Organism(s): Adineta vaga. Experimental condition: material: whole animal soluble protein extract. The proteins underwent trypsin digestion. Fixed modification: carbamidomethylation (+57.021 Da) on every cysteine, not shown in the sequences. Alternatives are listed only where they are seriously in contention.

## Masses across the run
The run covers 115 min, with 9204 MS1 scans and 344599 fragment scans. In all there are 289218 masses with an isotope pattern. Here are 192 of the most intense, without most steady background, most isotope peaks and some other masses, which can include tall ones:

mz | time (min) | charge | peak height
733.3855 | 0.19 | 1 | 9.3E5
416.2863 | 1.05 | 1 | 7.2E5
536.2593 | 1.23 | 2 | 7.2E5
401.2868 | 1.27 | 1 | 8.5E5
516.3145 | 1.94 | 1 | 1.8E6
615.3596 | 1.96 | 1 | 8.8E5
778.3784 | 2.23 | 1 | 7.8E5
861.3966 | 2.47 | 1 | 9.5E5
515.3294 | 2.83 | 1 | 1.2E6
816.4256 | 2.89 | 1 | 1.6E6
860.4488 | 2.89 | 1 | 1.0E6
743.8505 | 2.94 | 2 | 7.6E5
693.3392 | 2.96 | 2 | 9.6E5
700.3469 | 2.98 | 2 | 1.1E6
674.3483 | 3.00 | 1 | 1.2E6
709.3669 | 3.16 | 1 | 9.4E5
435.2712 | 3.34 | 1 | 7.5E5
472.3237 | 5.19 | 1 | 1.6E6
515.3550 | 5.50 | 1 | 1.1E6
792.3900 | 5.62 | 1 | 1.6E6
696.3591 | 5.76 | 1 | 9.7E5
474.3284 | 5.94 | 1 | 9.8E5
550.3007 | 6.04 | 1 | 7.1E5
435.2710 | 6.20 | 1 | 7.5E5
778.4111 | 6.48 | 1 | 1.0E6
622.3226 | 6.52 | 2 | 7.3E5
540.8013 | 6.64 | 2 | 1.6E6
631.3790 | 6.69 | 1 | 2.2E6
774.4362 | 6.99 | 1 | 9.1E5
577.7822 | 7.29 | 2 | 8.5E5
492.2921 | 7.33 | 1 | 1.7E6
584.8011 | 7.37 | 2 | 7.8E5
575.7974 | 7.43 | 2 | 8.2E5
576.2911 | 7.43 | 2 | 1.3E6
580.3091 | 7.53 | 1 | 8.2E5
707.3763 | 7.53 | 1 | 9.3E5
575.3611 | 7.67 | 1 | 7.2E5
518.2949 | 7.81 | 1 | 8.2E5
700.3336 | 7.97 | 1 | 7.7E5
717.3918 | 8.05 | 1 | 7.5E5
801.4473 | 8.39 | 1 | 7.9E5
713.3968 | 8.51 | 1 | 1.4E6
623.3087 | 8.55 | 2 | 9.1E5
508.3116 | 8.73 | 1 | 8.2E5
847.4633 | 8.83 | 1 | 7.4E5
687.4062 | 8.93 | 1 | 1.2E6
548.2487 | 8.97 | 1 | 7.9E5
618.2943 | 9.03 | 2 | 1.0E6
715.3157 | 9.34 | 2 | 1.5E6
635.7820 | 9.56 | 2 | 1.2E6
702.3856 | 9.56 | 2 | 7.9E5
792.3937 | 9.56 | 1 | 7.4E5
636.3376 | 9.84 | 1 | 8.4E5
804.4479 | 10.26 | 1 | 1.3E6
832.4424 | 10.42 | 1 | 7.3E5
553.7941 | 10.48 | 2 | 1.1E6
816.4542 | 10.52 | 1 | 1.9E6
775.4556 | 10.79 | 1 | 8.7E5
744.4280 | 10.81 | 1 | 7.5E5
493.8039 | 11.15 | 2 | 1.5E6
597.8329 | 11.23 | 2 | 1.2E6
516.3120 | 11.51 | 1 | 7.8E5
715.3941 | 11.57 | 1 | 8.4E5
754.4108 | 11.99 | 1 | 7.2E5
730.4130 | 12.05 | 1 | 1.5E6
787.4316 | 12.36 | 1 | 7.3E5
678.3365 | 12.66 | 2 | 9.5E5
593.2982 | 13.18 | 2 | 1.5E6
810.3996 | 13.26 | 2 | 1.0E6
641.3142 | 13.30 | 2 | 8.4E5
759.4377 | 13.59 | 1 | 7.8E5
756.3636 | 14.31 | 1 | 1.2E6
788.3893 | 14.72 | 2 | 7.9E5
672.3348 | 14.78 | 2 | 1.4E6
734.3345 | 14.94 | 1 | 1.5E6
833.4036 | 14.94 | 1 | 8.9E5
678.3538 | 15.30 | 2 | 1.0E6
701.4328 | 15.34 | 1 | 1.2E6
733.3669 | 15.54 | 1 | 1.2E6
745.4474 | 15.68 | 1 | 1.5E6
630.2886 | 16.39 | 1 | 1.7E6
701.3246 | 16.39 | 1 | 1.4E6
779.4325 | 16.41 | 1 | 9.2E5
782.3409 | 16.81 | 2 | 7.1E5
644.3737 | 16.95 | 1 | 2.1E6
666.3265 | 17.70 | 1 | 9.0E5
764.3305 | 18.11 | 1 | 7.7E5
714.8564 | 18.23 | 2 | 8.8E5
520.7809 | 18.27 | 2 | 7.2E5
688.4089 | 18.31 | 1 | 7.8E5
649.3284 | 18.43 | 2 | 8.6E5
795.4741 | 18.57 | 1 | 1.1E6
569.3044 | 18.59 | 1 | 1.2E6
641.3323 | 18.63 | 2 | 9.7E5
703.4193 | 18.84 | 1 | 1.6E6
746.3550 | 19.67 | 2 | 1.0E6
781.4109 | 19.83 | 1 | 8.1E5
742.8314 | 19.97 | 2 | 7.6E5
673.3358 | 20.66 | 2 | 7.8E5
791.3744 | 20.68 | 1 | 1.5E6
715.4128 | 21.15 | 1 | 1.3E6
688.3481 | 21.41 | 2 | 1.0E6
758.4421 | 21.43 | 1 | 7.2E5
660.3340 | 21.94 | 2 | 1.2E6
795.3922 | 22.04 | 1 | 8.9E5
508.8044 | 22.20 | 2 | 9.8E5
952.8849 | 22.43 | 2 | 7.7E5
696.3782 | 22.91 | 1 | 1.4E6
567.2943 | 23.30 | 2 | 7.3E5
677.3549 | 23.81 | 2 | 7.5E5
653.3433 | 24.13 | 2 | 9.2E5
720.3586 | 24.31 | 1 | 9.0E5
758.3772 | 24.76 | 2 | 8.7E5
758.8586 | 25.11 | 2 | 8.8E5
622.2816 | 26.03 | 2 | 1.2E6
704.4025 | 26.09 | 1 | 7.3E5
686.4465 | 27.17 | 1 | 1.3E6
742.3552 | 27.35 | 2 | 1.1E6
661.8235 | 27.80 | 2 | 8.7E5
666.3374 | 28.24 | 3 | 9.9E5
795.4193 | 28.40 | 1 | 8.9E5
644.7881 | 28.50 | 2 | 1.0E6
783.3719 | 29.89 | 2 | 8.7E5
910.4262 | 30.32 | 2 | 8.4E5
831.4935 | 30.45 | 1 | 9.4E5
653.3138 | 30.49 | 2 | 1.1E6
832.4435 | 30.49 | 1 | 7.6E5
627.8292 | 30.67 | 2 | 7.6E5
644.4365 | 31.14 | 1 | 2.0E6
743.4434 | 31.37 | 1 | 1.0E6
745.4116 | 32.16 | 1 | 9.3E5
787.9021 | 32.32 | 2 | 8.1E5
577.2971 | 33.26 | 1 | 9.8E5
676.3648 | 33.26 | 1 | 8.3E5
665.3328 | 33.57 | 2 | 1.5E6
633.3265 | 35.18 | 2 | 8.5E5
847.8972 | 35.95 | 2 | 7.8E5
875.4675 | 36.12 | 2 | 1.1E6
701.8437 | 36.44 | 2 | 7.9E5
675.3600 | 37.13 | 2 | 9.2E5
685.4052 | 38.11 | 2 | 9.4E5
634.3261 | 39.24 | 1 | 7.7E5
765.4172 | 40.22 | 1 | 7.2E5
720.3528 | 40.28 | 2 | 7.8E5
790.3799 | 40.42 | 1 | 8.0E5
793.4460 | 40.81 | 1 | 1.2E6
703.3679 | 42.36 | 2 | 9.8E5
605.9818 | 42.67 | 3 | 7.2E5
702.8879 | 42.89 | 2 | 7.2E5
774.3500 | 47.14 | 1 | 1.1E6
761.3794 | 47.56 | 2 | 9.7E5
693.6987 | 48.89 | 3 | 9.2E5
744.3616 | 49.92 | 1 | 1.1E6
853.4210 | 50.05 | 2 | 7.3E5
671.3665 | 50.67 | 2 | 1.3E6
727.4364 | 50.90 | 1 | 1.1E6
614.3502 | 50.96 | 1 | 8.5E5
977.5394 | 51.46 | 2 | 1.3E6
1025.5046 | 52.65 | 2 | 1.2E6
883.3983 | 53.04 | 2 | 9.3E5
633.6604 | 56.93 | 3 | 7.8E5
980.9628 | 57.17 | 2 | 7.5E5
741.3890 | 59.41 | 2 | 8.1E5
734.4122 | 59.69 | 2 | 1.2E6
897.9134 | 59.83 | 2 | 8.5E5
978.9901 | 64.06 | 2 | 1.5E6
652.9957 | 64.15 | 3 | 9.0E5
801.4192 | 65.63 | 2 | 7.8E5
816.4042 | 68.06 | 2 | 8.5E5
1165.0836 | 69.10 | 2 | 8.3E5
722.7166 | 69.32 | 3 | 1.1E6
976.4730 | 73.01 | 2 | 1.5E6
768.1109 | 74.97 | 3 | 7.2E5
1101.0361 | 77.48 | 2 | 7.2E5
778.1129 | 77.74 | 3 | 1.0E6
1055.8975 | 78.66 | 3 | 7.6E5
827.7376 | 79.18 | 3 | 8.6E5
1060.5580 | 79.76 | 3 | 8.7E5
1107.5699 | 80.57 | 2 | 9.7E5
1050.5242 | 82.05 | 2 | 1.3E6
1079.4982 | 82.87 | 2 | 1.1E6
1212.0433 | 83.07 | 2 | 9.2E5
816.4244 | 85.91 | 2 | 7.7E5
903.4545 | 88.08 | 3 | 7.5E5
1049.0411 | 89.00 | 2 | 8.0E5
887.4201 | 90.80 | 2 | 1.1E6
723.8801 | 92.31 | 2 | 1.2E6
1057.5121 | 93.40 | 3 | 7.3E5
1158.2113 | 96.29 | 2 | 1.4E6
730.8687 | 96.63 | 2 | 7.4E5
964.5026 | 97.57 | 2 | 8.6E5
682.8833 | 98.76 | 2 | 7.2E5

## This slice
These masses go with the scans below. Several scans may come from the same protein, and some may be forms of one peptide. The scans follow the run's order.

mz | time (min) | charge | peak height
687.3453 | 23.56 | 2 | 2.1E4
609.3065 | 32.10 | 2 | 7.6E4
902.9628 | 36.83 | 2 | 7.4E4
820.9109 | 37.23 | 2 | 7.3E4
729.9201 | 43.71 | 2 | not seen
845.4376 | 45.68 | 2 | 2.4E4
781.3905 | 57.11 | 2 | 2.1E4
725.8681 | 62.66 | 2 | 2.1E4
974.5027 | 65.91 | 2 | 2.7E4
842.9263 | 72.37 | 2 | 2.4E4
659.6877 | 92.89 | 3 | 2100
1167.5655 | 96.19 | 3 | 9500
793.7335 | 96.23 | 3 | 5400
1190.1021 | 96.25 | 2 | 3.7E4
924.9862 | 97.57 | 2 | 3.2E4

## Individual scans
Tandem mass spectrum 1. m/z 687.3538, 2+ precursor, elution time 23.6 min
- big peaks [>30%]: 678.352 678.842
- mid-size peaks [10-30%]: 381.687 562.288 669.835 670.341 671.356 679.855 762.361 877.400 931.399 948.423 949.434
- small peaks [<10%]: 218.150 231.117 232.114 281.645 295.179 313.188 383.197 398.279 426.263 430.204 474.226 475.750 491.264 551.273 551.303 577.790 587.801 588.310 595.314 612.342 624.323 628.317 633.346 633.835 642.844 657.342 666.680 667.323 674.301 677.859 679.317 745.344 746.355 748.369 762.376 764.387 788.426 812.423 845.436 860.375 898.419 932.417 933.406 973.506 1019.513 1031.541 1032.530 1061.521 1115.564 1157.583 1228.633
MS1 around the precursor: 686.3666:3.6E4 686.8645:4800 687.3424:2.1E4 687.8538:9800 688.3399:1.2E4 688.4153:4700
Marked peaks: 562.288 is y4 | 762.361 is y6 | 381.687 is y6^2 | 877.400 is y7 | 948.423 is y8 | 1061.521 is y9 | 587.801 is y10^2 | 313.188 is b3 | 426.263 is b4 | 612.342 is b6 | 812.423 is b8 | 474.226 is y3-17 | 674.301 is y5-17 | 745.344 is y6-17 | 860.375 is y7-17 | 931.399 is y8-17 | 1157.583 is y10-17 | 1228.633 is y11-17 | 295.179 is b3-18 | 595.314 is b6-17 | 398.279 is a4 | 678.352 is prec-18^2 | 678.842 is prec-17^2 | 949.434 is y8+i
Best candidate: QALLADAEACRR
How sure: very high, 99%

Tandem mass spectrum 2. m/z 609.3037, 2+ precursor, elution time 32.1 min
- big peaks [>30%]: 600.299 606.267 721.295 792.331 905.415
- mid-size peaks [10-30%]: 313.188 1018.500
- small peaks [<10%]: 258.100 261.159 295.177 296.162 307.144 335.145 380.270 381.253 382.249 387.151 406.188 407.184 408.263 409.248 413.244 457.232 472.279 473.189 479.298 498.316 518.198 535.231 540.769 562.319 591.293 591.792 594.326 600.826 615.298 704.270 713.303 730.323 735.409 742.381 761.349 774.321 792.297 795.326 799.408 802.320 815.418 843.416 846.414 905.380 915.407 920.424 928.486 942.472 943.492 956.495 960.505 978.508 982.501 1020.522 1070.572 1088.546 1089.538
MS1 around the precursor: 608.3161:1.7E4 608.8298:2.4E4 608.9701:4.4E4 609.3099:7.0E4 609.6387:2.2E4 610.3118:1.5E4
Against scan 1, the neutral mass is about 156.10 Da lighter. Shared peaks include scan 1's b3. Shifted by that mass: scan 1's y4 to 406.188 (y3 here), y6 to 606.267 (y5 here), y7 to 721.295 (y6 here), y8 to 792.331 (y7 here), y9 to 905.415 (y8 here).
Marked peaks: 406.188 is y3 | 535.231 is y4 | 606.267 is y5 | 721.295 is y6 | 792.331 is y7 | 905.415 is y8 | 1018.500 is y9 | 1089.538 is y10 | 313.188 is b3 | 518.198 is y4-17 | 704.270 is y6-17 | 774.321 is y7-18 | 295.177 is b3-18 | 296.162 is b3-17 | 408.263 is b4-18 | 409.248 is b4-17 | 479.298 is b5-18 | 594.326 is b6-18 | 600.299 is prec-18^2 | 387.151 is int(ADAE)
Best candidate: QALLADAEACR
How sure: very high, 99%

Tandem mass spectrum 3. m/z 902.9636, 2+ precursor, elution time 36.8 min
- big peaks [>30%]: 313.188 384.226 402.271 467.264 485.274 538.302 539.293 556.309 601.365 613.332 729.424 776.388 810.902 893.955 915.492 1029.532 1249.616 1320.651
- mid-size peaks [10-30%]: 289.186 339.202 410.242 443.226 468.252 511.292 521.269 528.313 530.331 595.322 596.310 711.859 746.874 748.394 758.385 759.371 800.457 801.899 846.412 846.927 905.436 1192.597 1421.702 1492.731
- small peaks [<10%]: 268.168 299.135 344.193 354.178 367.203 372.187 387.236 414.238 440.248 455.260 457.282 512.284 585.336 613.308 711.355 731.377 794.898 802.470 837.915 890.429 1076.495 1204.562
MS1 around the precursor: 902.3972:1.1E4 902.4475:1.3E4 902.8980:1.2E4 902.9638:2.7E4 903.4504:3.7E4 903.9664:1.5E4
Marked peaks: 289.186 is y3 | 402.271 is y4 | 530.331 is y5 | 601.365 is y6 | 729.424 is y7 | 800.457 is y8 | 915.492 is y9 | 1029.532 is y10 | 1192.597 is y11 | 1249.616 is y12 | 1320.651 is y13 | 1421.702 is y14 | 711.355 is y14^2 | 1492.731 is y15 | 746.874 is y15^2 | 810.902 is y16^2 | 846.412 is y17^2 | 313.188 is b3 | 384.226 is b4 | 485.274 is b5 | 556.309 is b6 | 613.332 is b7 | 776.388 is b8 | 890.429 is b9 | 1076.495 is b11 | 1204.562 is b12 | 801.899 is y16-18^2 | 837.915 is y17-17^2 | 367.203 is b4-17 | 467.264 is b5-18 | 468.252 is b5-17 | 538.302 is b6-18 | 595.322 is b7-18 | 596.310 is b7-17 | 758.385 is b8-18 | 759.371 is b8-17 | 528.313 is a6 | 585.336 is a7 | 748.394 is a8 | 893.955 is prec-18^2 | 372.187 is int(AQAT) | 711.859 is y14^2+i
Best candidate: LAQATAGYNDAQAQLAAK
How sure: very high, 99%

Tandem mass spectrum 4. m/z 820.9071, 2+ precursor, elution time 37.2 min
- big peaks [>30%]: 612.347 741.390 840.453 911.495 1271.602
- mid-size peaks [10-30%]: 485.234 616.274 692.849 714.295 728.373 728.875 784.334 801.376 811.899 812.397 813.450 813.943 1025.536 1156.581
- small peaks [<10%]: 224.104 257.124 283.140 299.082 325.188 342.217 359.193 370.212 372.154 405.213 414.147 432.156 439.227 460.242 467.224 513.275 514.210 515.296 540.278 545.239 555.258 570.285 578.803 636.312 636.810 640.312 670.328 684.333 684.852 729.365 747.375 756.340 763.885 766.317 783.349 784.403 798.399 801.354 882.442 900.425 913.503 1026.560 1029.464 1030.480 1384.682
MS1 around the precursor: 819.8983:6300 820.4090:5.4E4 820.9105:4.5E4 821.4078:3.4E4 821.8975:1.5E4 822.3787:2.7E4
Marked peaks: 359.193 is y3 | 515.296 is y4 | 612.347 is y5 | 741.390 is y6 | 840.453 is y7 | 911.495 is y8 | 1025.536 is y9 | 513.275 is y9^2 | 1156.581 is y10 | 578.803 is y10^2 | 1271.602 is y11 | 636.312 is y11^2 | 1384.682 is y12 | 692.849 is y12^2 | 728.373 is y13^2 | 763.885 is y14^2 | 257.124 is b4 | 370.212 is b5 | 485.234 is b6 | 616.274 is b7 | 801.354 is b9 | 900.425 is b10 | 1029.464 is b11 | 570.285 is y10-17^2 | 684.333 is y12-17^2 | 467.224 is b6-18 | 783.349 is b9-18 | 784.334 is b9-17 | 811.899 is prec-18^2 | 812.397 is prec-17^2 | 432.156 is int(DMNA) | 636.810 is y11^2+i | 728.875 is y13^2+i
Best candidate: GGAALDMNAVEPRPDK
How sure: very high, 99%

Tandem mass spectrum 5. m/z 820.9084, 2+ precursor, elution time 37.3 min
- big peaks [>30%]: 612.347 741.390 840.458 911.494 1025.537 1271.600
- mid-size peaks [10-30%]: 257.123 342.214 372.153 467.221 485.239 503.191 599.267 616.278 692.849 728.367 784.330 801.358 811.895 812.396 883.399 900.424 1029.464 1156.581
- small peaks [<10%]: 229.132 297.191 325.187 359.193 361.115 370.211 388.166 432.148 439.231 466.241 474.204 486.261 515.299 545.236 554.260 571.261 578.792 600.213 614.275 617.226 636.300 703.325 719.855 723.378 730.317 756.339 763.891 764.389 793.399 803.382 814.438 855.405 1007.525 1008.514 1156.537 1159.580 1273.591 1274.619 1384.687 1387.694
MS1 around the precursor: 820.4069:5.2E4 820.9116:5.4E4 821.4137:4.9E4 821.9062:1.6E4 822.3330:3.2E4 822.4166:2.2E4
The same precursor as scan 4 and at about the same time. Recurring here: scan 4's y10, y10^2, y11, y11^2, y12, y12^2, y13^2 and y14^2.
Marked peaks: 359.193 is y3 | 515.299 is y4 | 612.347 is y5 | 741.390 is y6 | 840.458 is y7 | 911.494 is y8 | 1025.537 is y9 | 1156.581 is y10 | 578.792 is y10^2 | 1271.600 is y11 | 636.300 is y11^2 | 1384.687 is y12 | 692.849 is y12^2 | 728.367 is y13^2 | 763.891 is y14^2 | 257.123 is b4 | 370.211 is b5 | 485.239 is b6 | 616.278 is b7 | 730.317 is b8 | 801.358 is b9 | 900.424 is b10 | 1029.464 is b11 | 723.378 is y6-18 | 1007.525 is y9-18 | 1008.514 is y9-17 | 719.855 is y13-17^2 | 467.221 is b6-18 | 784.330 is b9-17 | 883.399 is b10-17 | 229.132 is a4 | 342.214 is a5 | 811.895 is prec-18^2 | 812.396 is prec-17^2 | 361.115 is int(DMN) | 466.241 is int(PRPD) | 474.204 is int(LDMN) | 764.389 is y14^2+i
Best candidate: GGAALDMNAVEPRPDK
How sure: very high, 99%

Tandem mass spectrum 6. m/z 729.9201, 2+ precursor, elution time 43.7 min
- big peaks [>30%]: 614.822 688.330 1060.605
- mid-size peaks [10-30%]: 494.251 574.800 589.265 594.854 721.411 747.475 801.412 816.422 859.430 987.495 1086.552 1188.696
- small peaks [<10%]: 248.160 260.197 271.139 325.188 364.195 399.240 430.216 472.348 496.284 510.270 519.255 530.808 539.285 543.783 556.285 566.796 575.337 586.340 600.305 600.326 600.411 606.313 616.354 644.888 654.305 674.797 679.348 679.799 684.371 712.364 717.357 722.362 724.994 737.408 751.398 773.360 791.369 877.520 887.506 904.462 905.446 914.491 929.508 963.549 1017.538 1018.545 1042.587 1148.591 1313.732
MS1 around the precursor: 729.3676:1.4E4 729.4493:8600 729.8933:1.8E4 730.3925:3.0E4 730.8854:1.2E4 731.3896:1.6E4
Marked peaks: 260.197 is y2 | 472.348 is y4 | 600.411 is y5 | 747.475 is y6 | 963.549 is y8 | 1060.605 is y9 | 530.808 is y9^2 | 1188.696 is y10 | 594.854 is y10^2 | 271.139 is b3 | 399.240 is b4 | 496.284 is b5 | 712.364 is b7 | 859.430 is b8 | 430.216 is b8^2 | 987.495 is b9 | 494.251 is b9^2 | 1086.552 is b10 | 543.783 is b10^2 | 600.326 is b11^2 | 1042.587 is y9-18 | 586.340 is y10-17^2 | 684.371 is a7 | 721.411 is prec-17^2 | 589.265 is int(PSEFQ) | 688.330 is int(PSEFQV)
Best candidate: GNVKPSEFQVLIK
How sure: very high, 99%

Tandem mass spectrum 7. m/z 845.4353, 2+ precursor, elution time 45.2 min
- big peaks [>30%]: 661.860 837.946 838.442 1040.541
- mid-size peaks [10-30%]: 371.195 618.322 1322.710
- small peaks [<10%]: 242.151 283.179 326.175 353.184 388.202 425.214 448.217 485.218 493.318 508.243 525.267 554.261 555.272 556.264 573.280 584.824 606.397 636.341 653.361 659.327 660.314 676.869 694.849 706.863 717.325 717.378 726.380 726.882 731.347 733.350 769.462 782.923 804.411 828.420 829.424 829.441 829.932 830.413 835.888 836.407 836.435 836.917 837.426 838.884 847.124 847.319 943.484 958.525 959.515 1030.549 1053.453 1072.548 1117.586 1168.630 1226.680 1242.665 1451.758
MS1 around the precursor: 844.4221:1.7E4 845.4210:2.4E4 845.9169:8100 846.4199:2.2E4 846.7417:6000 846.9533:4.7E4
Marked peaks: 448.217 is y4 | 618.322 is y6 | 733.350 is y7 | 959.515 is y9 | 1030.549 is y10 | 1117.586 is y11 | 388.202 is b3 | 573.280 is b5 | 660.314 is b6 | 731.347 is b7 | 1072.548 is b10 | 1242.665 is b12 | 828.420 is y8-18 | 706.863 is y14-18^2 | 485.218 is b4-17 | 555.272 is b5-18 | 556.264 is b5-17 | 836.435 is prec-18^2 | 836.917 is prec-17^2 | 837.426 is prec-17^2+i
Best candidate: KMQNASALIDGLSGER
How sure: high, 90%

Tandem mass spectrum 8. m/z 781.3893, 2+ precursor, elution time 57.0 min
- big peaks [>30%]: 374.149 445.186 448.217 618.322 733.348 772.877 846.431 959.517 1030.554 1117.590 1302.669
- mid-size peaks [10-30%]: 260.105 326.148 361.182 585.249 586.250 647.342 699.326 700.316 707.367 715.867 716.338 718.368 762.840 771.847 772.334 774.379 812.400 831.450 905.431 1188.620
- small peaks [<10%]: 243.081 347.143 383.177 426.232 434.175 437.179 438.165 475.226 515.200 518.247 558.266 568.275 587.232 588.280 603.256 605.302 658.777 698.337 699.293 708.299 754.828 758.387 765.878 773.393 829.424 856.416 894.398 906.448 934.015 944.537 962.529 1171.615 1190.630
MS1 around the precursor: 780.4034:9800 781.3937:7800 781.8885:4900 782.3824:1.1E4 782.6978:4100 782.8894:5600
Against scan 7, the neutral mass is about 128.09 Da lighter. The peaks in common include scan 7's y4, y6, y7, y9, y10 and y11. Shifted by that mass: that scan's b3 to 260.105 (b2 here), b5 to 445.186 (b4 here), b7 to 603.256 (b6 here).
Marked peaks: 361.182 is y3 | 448.217 is y4 | 618.322 is y6 | 733.348 is y7 | 846.431 is y8 | 959.517 is y9 | 1030.554 is y10 | 1117.590 is y11 | 1188.620 is y12 | 1302.669 is y13 | 715.867 is y14^2 | 260.105 is b2 | 374.149 is b3 | 445.186 is b4 | 603.256 is b6 | 716.338 is b7 | 829.424 is b8 | 243.081 is b2-17 | 585.249 is b6-18 | 698.337 is b7-18 | 812.400 is b8-17 | 772.877 is prec-17^2
Best candidate: MQNASALIDGLSGER
How sure: very high, 99%

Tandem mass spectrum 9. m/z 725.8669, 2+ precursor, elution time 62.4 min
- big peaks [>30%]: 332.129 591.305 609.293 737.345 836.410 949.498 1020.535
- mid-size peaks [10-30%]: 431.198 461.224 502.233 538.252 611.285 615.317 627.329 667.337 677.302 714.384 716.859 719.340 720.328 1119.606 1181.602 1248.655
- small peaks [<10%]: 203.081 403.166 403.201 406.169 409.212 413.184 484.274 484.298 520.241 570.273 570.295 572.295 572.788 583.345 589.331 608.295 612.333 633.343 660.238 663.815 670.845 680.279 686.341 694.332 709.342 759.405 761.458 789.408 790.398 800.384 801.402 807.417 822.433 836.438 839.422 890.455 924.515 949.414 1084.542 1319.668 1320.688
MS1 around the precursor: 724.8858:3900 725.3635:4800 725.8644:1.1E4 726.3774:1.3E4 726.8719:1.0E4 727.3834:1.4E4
Marked peaks: 409.212 is y3 | 538.252 is y4 | 609.293 is y5 | 737.345 is y6 | 836.410 is y7 | 949.498 is y8 | 1020.535 is y9 | 1119.606 is y10 | 1248.655 is y11 | 1319.668 is y12 | 203.081 is b2 | 332.129 is b3 | 431.198 is b4 | 502.233 is b5 | 615.317 is b6 | 714.384 is b7 | 520.241 is y4-18 | 719.340 is y6-18 | 720.328 is y6-17 | 413.184 is b4-18 | 403.201 is a4 | 716.859 is prec-18^2
Best candidate: MAEVALVQAEFDK
How sure: very high, 99%

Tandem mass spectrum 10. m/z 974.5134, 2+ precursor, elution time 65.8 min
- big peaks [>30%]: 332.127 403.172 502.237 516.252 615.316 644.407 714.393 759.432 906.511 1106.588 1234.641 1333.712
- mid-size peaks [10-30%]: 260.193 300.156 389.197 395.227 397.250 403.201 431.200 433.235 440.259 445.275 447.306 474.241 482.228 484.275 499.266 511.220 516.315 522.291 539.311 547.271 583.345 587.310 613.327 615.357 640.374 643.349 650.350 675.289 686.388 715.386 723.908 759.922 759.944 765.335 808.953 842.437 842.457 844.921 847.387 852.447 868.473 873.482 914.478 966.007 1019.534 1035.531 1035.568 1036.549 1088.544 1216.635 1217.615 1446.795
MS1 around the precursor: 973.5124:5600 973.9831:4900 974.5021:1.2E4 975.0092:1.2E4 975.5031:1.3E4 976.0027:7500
Against scan 9, the neutral mass is about 497.29 Da heavier. Shared peaks include scan 9's b3, b4, b5, b6 and b7. Shifted by that mass: that scan's y3 to 906.511 (y8 here), y4 to 1035.531 (y9 here), y5 to 1106.588 (y10 here), y6 to 1234.641 (y11 here), y7 to 1333.712 (y12 here).
Marked peaks: 260.193 is y2 | 445.275 is y4 | 516.315 is y5 | 644.407 is y6 | 759.432 is y7 | 906.511 is y8 | 1035.531 is y9 | 1106.588 is y10 | 1234.641 is y11 | 1333.712 is y12 | 1446.795 is y13 | 723.908 is y13^2 | 808.953 is y15^2 | 873.482 is y16^2 | 332.127 is b3 | 431.200 is b4 | 502.237 is b5 | 615.316 is b6 | 714.393 is b7 | 842.437 is b8 | 844.921 is b16^2 | 1216.635 is y11-18 | 1217.615 is y11-17 | 715.386 is y13-17^2 | 403.201 is a4 | 474.241 is a5 | 686.388 is a7 | 966.007 is prec-17^2 | 300.156 is int(AEV)
Best candidate: MAEVALVQAEFDKANAIK
How sure: very high, 99%

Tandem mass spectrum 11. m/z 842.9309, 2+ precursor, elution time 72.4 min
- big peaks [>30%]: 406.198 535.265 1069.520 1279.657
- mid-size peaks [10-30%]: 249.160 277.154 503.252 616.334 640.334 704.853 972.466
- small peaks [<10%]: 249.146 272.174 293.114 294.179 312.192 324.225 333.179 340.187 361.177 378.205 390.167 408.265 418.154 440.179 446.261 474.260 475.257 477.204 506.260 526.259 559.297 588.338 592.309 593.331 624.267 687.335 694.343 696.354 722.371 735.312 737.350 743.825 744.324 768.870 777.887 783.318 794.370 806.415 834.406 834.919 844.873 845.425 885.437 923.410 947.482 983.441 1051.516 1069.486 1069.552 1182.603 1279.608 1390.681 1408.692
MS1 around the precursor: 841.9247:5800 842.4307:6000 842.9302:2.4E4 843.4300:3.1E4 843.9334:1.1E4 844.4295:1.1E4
Marked peaks: 333.179 is y3 | 446.261 is y4 | 593.331 is y5 | 722.371 is y6 | 885.437 is y7 | 972.466 is y8 | 1069.520 is y9 | 535.265 is y9^2 | 1182.603 is y10 | 1279.657 is y11 | 640.334 is y11^2 | 1408.692 is y12 | 704.853 is y12^2 | 277.154 is b2 | 406.198 is b3 | 503.252 is b4 | 616.334 is b5 | 1051.516 is y9-18 | 526.259 is y9-18^2 | 1390.681 is y12-18 | 249.160 is a2 | 378.205 is a3 | 475.257 is a4 | 588.338 is a5 | 834.406 is prec-17^2 | 293.114 is int(YE) | 340.187 is int(EPI) | 390.167 is int(YEP) | 440.179 is int(YEF) | 624.267 is int(PSYEF) | 687.335 is int(PIPSYE) | 737.350 is int(PSYEFL)
Best candidate: IYEPIPSYEFLGEK
How sure: very high, 99%

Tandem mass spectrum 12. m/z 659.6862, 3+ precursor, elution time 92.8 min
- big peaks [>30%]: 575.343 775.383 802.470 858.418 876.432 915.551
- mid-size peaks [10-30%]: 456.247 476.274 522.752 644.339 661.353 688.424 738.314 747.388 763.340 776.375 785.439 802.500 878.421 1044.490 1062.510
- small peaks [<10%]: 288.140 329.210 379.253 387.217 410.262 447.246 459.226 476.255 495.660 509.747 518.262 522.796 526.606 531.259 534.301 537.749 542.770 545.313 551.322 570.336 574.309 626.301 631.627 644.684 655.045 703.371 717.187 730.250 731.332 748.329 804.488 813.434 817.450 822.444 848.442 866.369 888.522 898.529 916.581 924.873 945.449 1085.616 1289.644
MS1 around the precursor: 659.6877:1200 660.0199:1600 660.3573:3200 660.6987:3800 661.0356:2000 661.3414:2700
Marked peaks: 476.274 is y4 | 575.343 is y5 | 688.424 is y6 | 802.470 is y7 | 915.551 is y8 | 551.322 is y9^2 | 644.339 is b5 | 775.383 is b6 | 876.432 is b7 | 1062.510 is b8 | 1289.644 is b10 | 785.439 is y7-17 | 898.529 is y8-17 | 410.262 is b3-18 | 858.418 is b7-18 | 1044.490 is b8-18 | 522.752 is b8-18^2 | 747.388 is a6 | 848.442 is a7 | 456.247 is int(NLVE)
Best candidate: KWLTDMTWLNLVELSK
How sure: very high, 99%

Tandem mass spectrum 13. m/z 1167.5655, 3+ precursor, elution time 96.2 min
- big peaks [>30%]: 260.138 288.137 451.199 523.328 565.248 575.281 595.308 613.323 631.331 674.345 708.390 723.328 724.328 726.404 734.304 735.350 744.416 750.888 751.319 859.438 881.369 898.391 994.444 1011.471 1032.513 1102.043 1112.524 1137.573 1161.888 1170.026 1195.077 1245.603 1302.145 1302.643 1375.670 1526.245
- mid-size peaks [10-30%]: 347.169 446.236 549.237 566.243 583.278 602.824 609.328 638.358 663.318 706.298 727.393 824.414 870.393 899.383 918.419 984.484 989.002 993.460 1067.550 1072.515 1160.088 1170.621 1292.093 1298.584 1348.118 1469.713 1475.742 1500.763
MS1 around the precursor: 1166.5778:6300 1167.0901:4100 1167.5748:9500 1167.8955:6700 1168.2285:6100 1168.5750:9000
Marked peaks: no ion series assigned
Best candidate: unknown

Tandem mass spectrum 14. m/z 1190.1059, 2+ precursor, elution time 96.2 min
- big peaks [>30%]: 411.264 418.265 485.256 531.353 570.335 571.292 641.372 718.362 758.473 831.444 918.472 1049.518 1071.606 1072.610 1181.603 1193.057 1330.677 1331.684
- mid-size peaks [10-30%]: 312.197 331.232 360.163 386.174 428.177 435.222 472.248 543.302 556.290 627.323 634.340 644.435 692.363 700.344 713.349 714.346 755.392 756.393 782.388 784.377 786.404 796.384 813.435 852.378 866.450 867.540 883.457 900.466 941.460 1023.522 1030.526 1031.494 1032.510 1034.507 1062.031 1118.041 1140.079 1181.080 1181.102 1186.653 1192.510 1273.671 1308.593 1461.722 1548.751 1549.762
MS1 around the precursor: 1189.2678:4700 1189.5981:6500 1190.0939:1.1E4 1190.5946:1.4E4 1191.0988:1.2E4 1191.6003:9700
Marked peaks: 331.232 is y3 | 418.265 is y4 | 531.353 is y5 | 644.435 is y6 | 758.473 is y7 | 1071.606 is y10 | 1186.653 is y11 | 1273.671 is y12 | 1330.677 is y13 | 1461.722 is y14 | 1548.751 is y15 | 1034.507 is y19^2 | 312.197 is b3 | 411.264 is b4 | 571.292 is b5 | 718.362 is b6 | 831.444 is b7 | 918.472 is b8 | 1049.518 is b9 | 1308.593 is b12 | 700.344 is b6-18 | 813.435 is b7-18 | 900.466 is b8-18 | 1031.494 is b9-18 | 1181.102 is prec-18^2 | 1181.603 is prec-17^2 | 428.177 is int(PTDN) | 1072.610 is y10+i | 1331.684 is y13+i | 1549.762 is y15+i
Best candidate: TPLVCFLSMGSDPTDNILSLAK
How sure: very high, 98%

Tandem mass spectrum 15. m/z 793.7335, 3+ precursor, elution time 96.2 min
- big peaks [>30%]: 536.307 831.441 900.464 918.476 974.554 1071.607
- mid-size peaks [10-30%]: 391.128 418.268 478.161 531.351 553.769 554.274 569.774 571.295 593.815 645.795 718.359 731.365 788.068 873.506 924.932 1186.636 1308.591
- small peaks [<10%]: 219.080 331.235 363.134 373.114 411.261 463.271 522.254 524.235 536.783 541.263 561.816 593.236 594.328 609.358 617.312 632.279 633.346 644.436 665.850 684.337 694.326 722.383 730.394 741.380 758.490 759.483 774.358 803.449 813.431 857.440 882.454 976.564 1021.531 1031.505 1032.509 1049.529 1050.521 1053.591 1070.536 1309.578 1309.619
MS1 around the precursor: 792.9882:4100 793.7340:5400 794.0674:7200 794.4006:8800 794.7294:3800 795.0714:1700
Same neutral mass as scan 14, in a different charge state and at about the same time. Recurring here: that scan's b9, b12, y3, y4, y5, y6, y10 and y11.
Marked peaks: 331.235 is y3 | 418.268 is y4 | 531.351 is y5 | 644.436 is y6 | 873.506 is y8 | 974.554 is y9 | 1071.607 is y10 | 536.307 is y10^2 | 1186.636 is y11 | 593.815 is y11^2 | 665.850 is y13^2 | 731.365 is y14^2 | 411.261 is b4 | 571.295 is b5 | 718.359 is b6 | 831.441 is b7 | 918.476 is b8 | 1049.529 is b9 | 1308.591 is b12 | 1053.591 is y10-18 | 813.431 is b7-18 | 900.464 is b8-18 | 1031.505 is b9-18 | 803.449 is a7 | 788.068 is prec-17^3 | 219.080 is int(SM) | 363.134 is int(SMGS) | 391.128 is int(MGSD) | 541.263 is int(PTDNI) | 617.312 is int(PLVCF) | 730.394 is int(PLVCFL) | 1032.509 is b9-18+i
Best candidate: TPLVCFLSMGSDPTDNILSLAK
How sure: very high, 98%

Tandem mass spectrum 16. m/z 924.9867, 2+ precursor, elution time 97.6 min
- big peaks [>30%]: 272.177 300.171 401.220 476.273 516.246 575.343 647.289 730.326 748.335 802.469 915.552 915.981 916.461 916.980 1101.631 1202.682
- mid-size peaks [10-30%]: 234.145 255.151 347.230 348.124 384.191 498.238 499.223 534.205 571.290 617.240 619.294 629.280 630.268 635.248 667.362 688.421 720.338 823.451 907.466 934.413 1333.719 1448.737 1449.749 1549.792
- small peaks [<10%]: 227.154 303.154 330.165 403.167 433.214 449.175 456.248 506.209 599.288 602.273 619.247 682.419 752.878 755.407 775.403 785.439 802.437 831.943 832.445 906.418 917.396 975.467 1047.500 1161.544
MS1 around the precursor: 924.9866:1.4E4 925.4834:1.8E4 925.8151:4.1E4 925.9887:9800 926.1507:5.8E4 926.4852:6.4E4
Compared with scan 12, the neutral mass is about 128.08 Da lighter. The peaks in common include that scan's y4, y5, y6, y7 and y8. Shifted by that mass: scan 12's b6 to 647.289 (b5 here), b8 to 934.413 (b7 here), b10 to 1161.544 (b9 here).
Marked peaks: 234.145 is y2 | 347.230 is y3 | 476.273 is y4 | 575.343 is y5 | 688.421 is y6 | 802.469 is y7 | 915.552 is y8 | 1101.631 is y9 | 1202.682 is y10 | 1333.719 is y11 | 667.362 is y11^2 | 1448.737 is y12 | 1549.792 is y13 | 775.403 is y13^2 | 831.943 is y14^2 | 300.171 is b2 | 401.220 is b3 | 516.246 is b4 | 647.289 is b5 | 748.335 is b6 | 934.413 is b7 | 1047.500 is b8 | 1161.544 is b9 | 785.439 is y7-17 | 498.238 is b4-18 | 629.280 is b5-18 | 730.326 is b6-18 | 272.177 is a2 | 619.294 is a5 | 720.338 is a6 | 906.418 is a7 | 915.981 is prec-18^2 | 330.165 is int(LTD) | 348.124 is int(TDM) | 456.248 is int(NLVE) | 534.205 is int(DMTW) | 832.445 is y14^2+i | 1449.749 is y12+i
Best candidate: WLTDMTWLNLVELSK
How sure: very high, 99%

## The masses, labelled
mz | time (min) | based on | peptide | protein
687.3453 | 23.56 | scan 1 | QALLADAEACRR | AAA+ ATPase domain-containing protein (A0A813XL64)
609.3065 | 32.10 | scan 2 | QALLADAEACR | AAA+ ATPase domain-containing protein (A0A813XL64)
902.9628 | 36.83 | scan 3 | LAQATAGYNDAQAQLAAK | AAA+ ATPase domain-containing protein (A0A813XL64)
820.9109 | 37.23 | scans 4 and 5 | GGAALDMNAVEPRPDK | AAA+ ATPase domain-containing protein (A0A813XL64)
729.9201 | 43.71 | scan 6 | GNVKPSEFQVLIK | AAA+ ATPase domain-containing protein (A0A813XL64)
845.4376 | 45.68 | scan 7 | KMQNASALIDGLSGER | AAA+ ATPase domain-containing protein (A0A813XL64)
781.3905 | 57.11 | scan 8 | MQNASALIDGLSGER | AAA+ ATPase domain-containing protein (A0A813XL64)
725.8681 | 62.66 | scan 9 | MAEVALVQAEFDK | AAA+ ATPase domain-containing protein (A0A813XL64)
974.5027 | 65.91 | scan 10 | MAEVALVQAEFDKANAIK | AAA+ ATPase domain-containing protein (A0A813XL64)
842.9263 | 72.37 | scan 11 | IYEPIPSYEFLGEK | AAA+ ATPase domain-containing protein (A0A813XL64)
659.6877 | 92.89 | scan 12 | KWLTDMTWLNLVELSK | AAA+ ATPase domain-containing protein (A0A813XL64)
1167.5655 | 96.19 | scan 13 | unlabelled | -
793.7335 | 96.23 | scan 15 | TPLVCFLSMGSDPTDNILSLAK | AAA+ ATPase domain-containing protein (A0A813XL64)
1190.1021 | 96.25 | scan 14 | TPLVCFLSMGSDPTDNILSLAK | AAA+ ATPase domain-containing protein (A0A813XL64)
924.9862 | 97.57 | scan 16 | WLTDMTWLNLVELSK | AAA+ ATPase domain-containing protein (A0A813XL64)

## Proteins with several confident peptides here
- Scans 1, 2, 3, 4, 5, 6, 7, 8, 9, 10, 11, 12, 14, 15 and 16: 13 peptides of AAA+ ATPase domain-containing protein (EDS130_LOCUS8074, A0A813XL64, Adineta ricciae). These scans cover residues 3416-3479, 3751-3764, 4353-4381, 4384-4399 and 4491-4512 of its 5078 residues.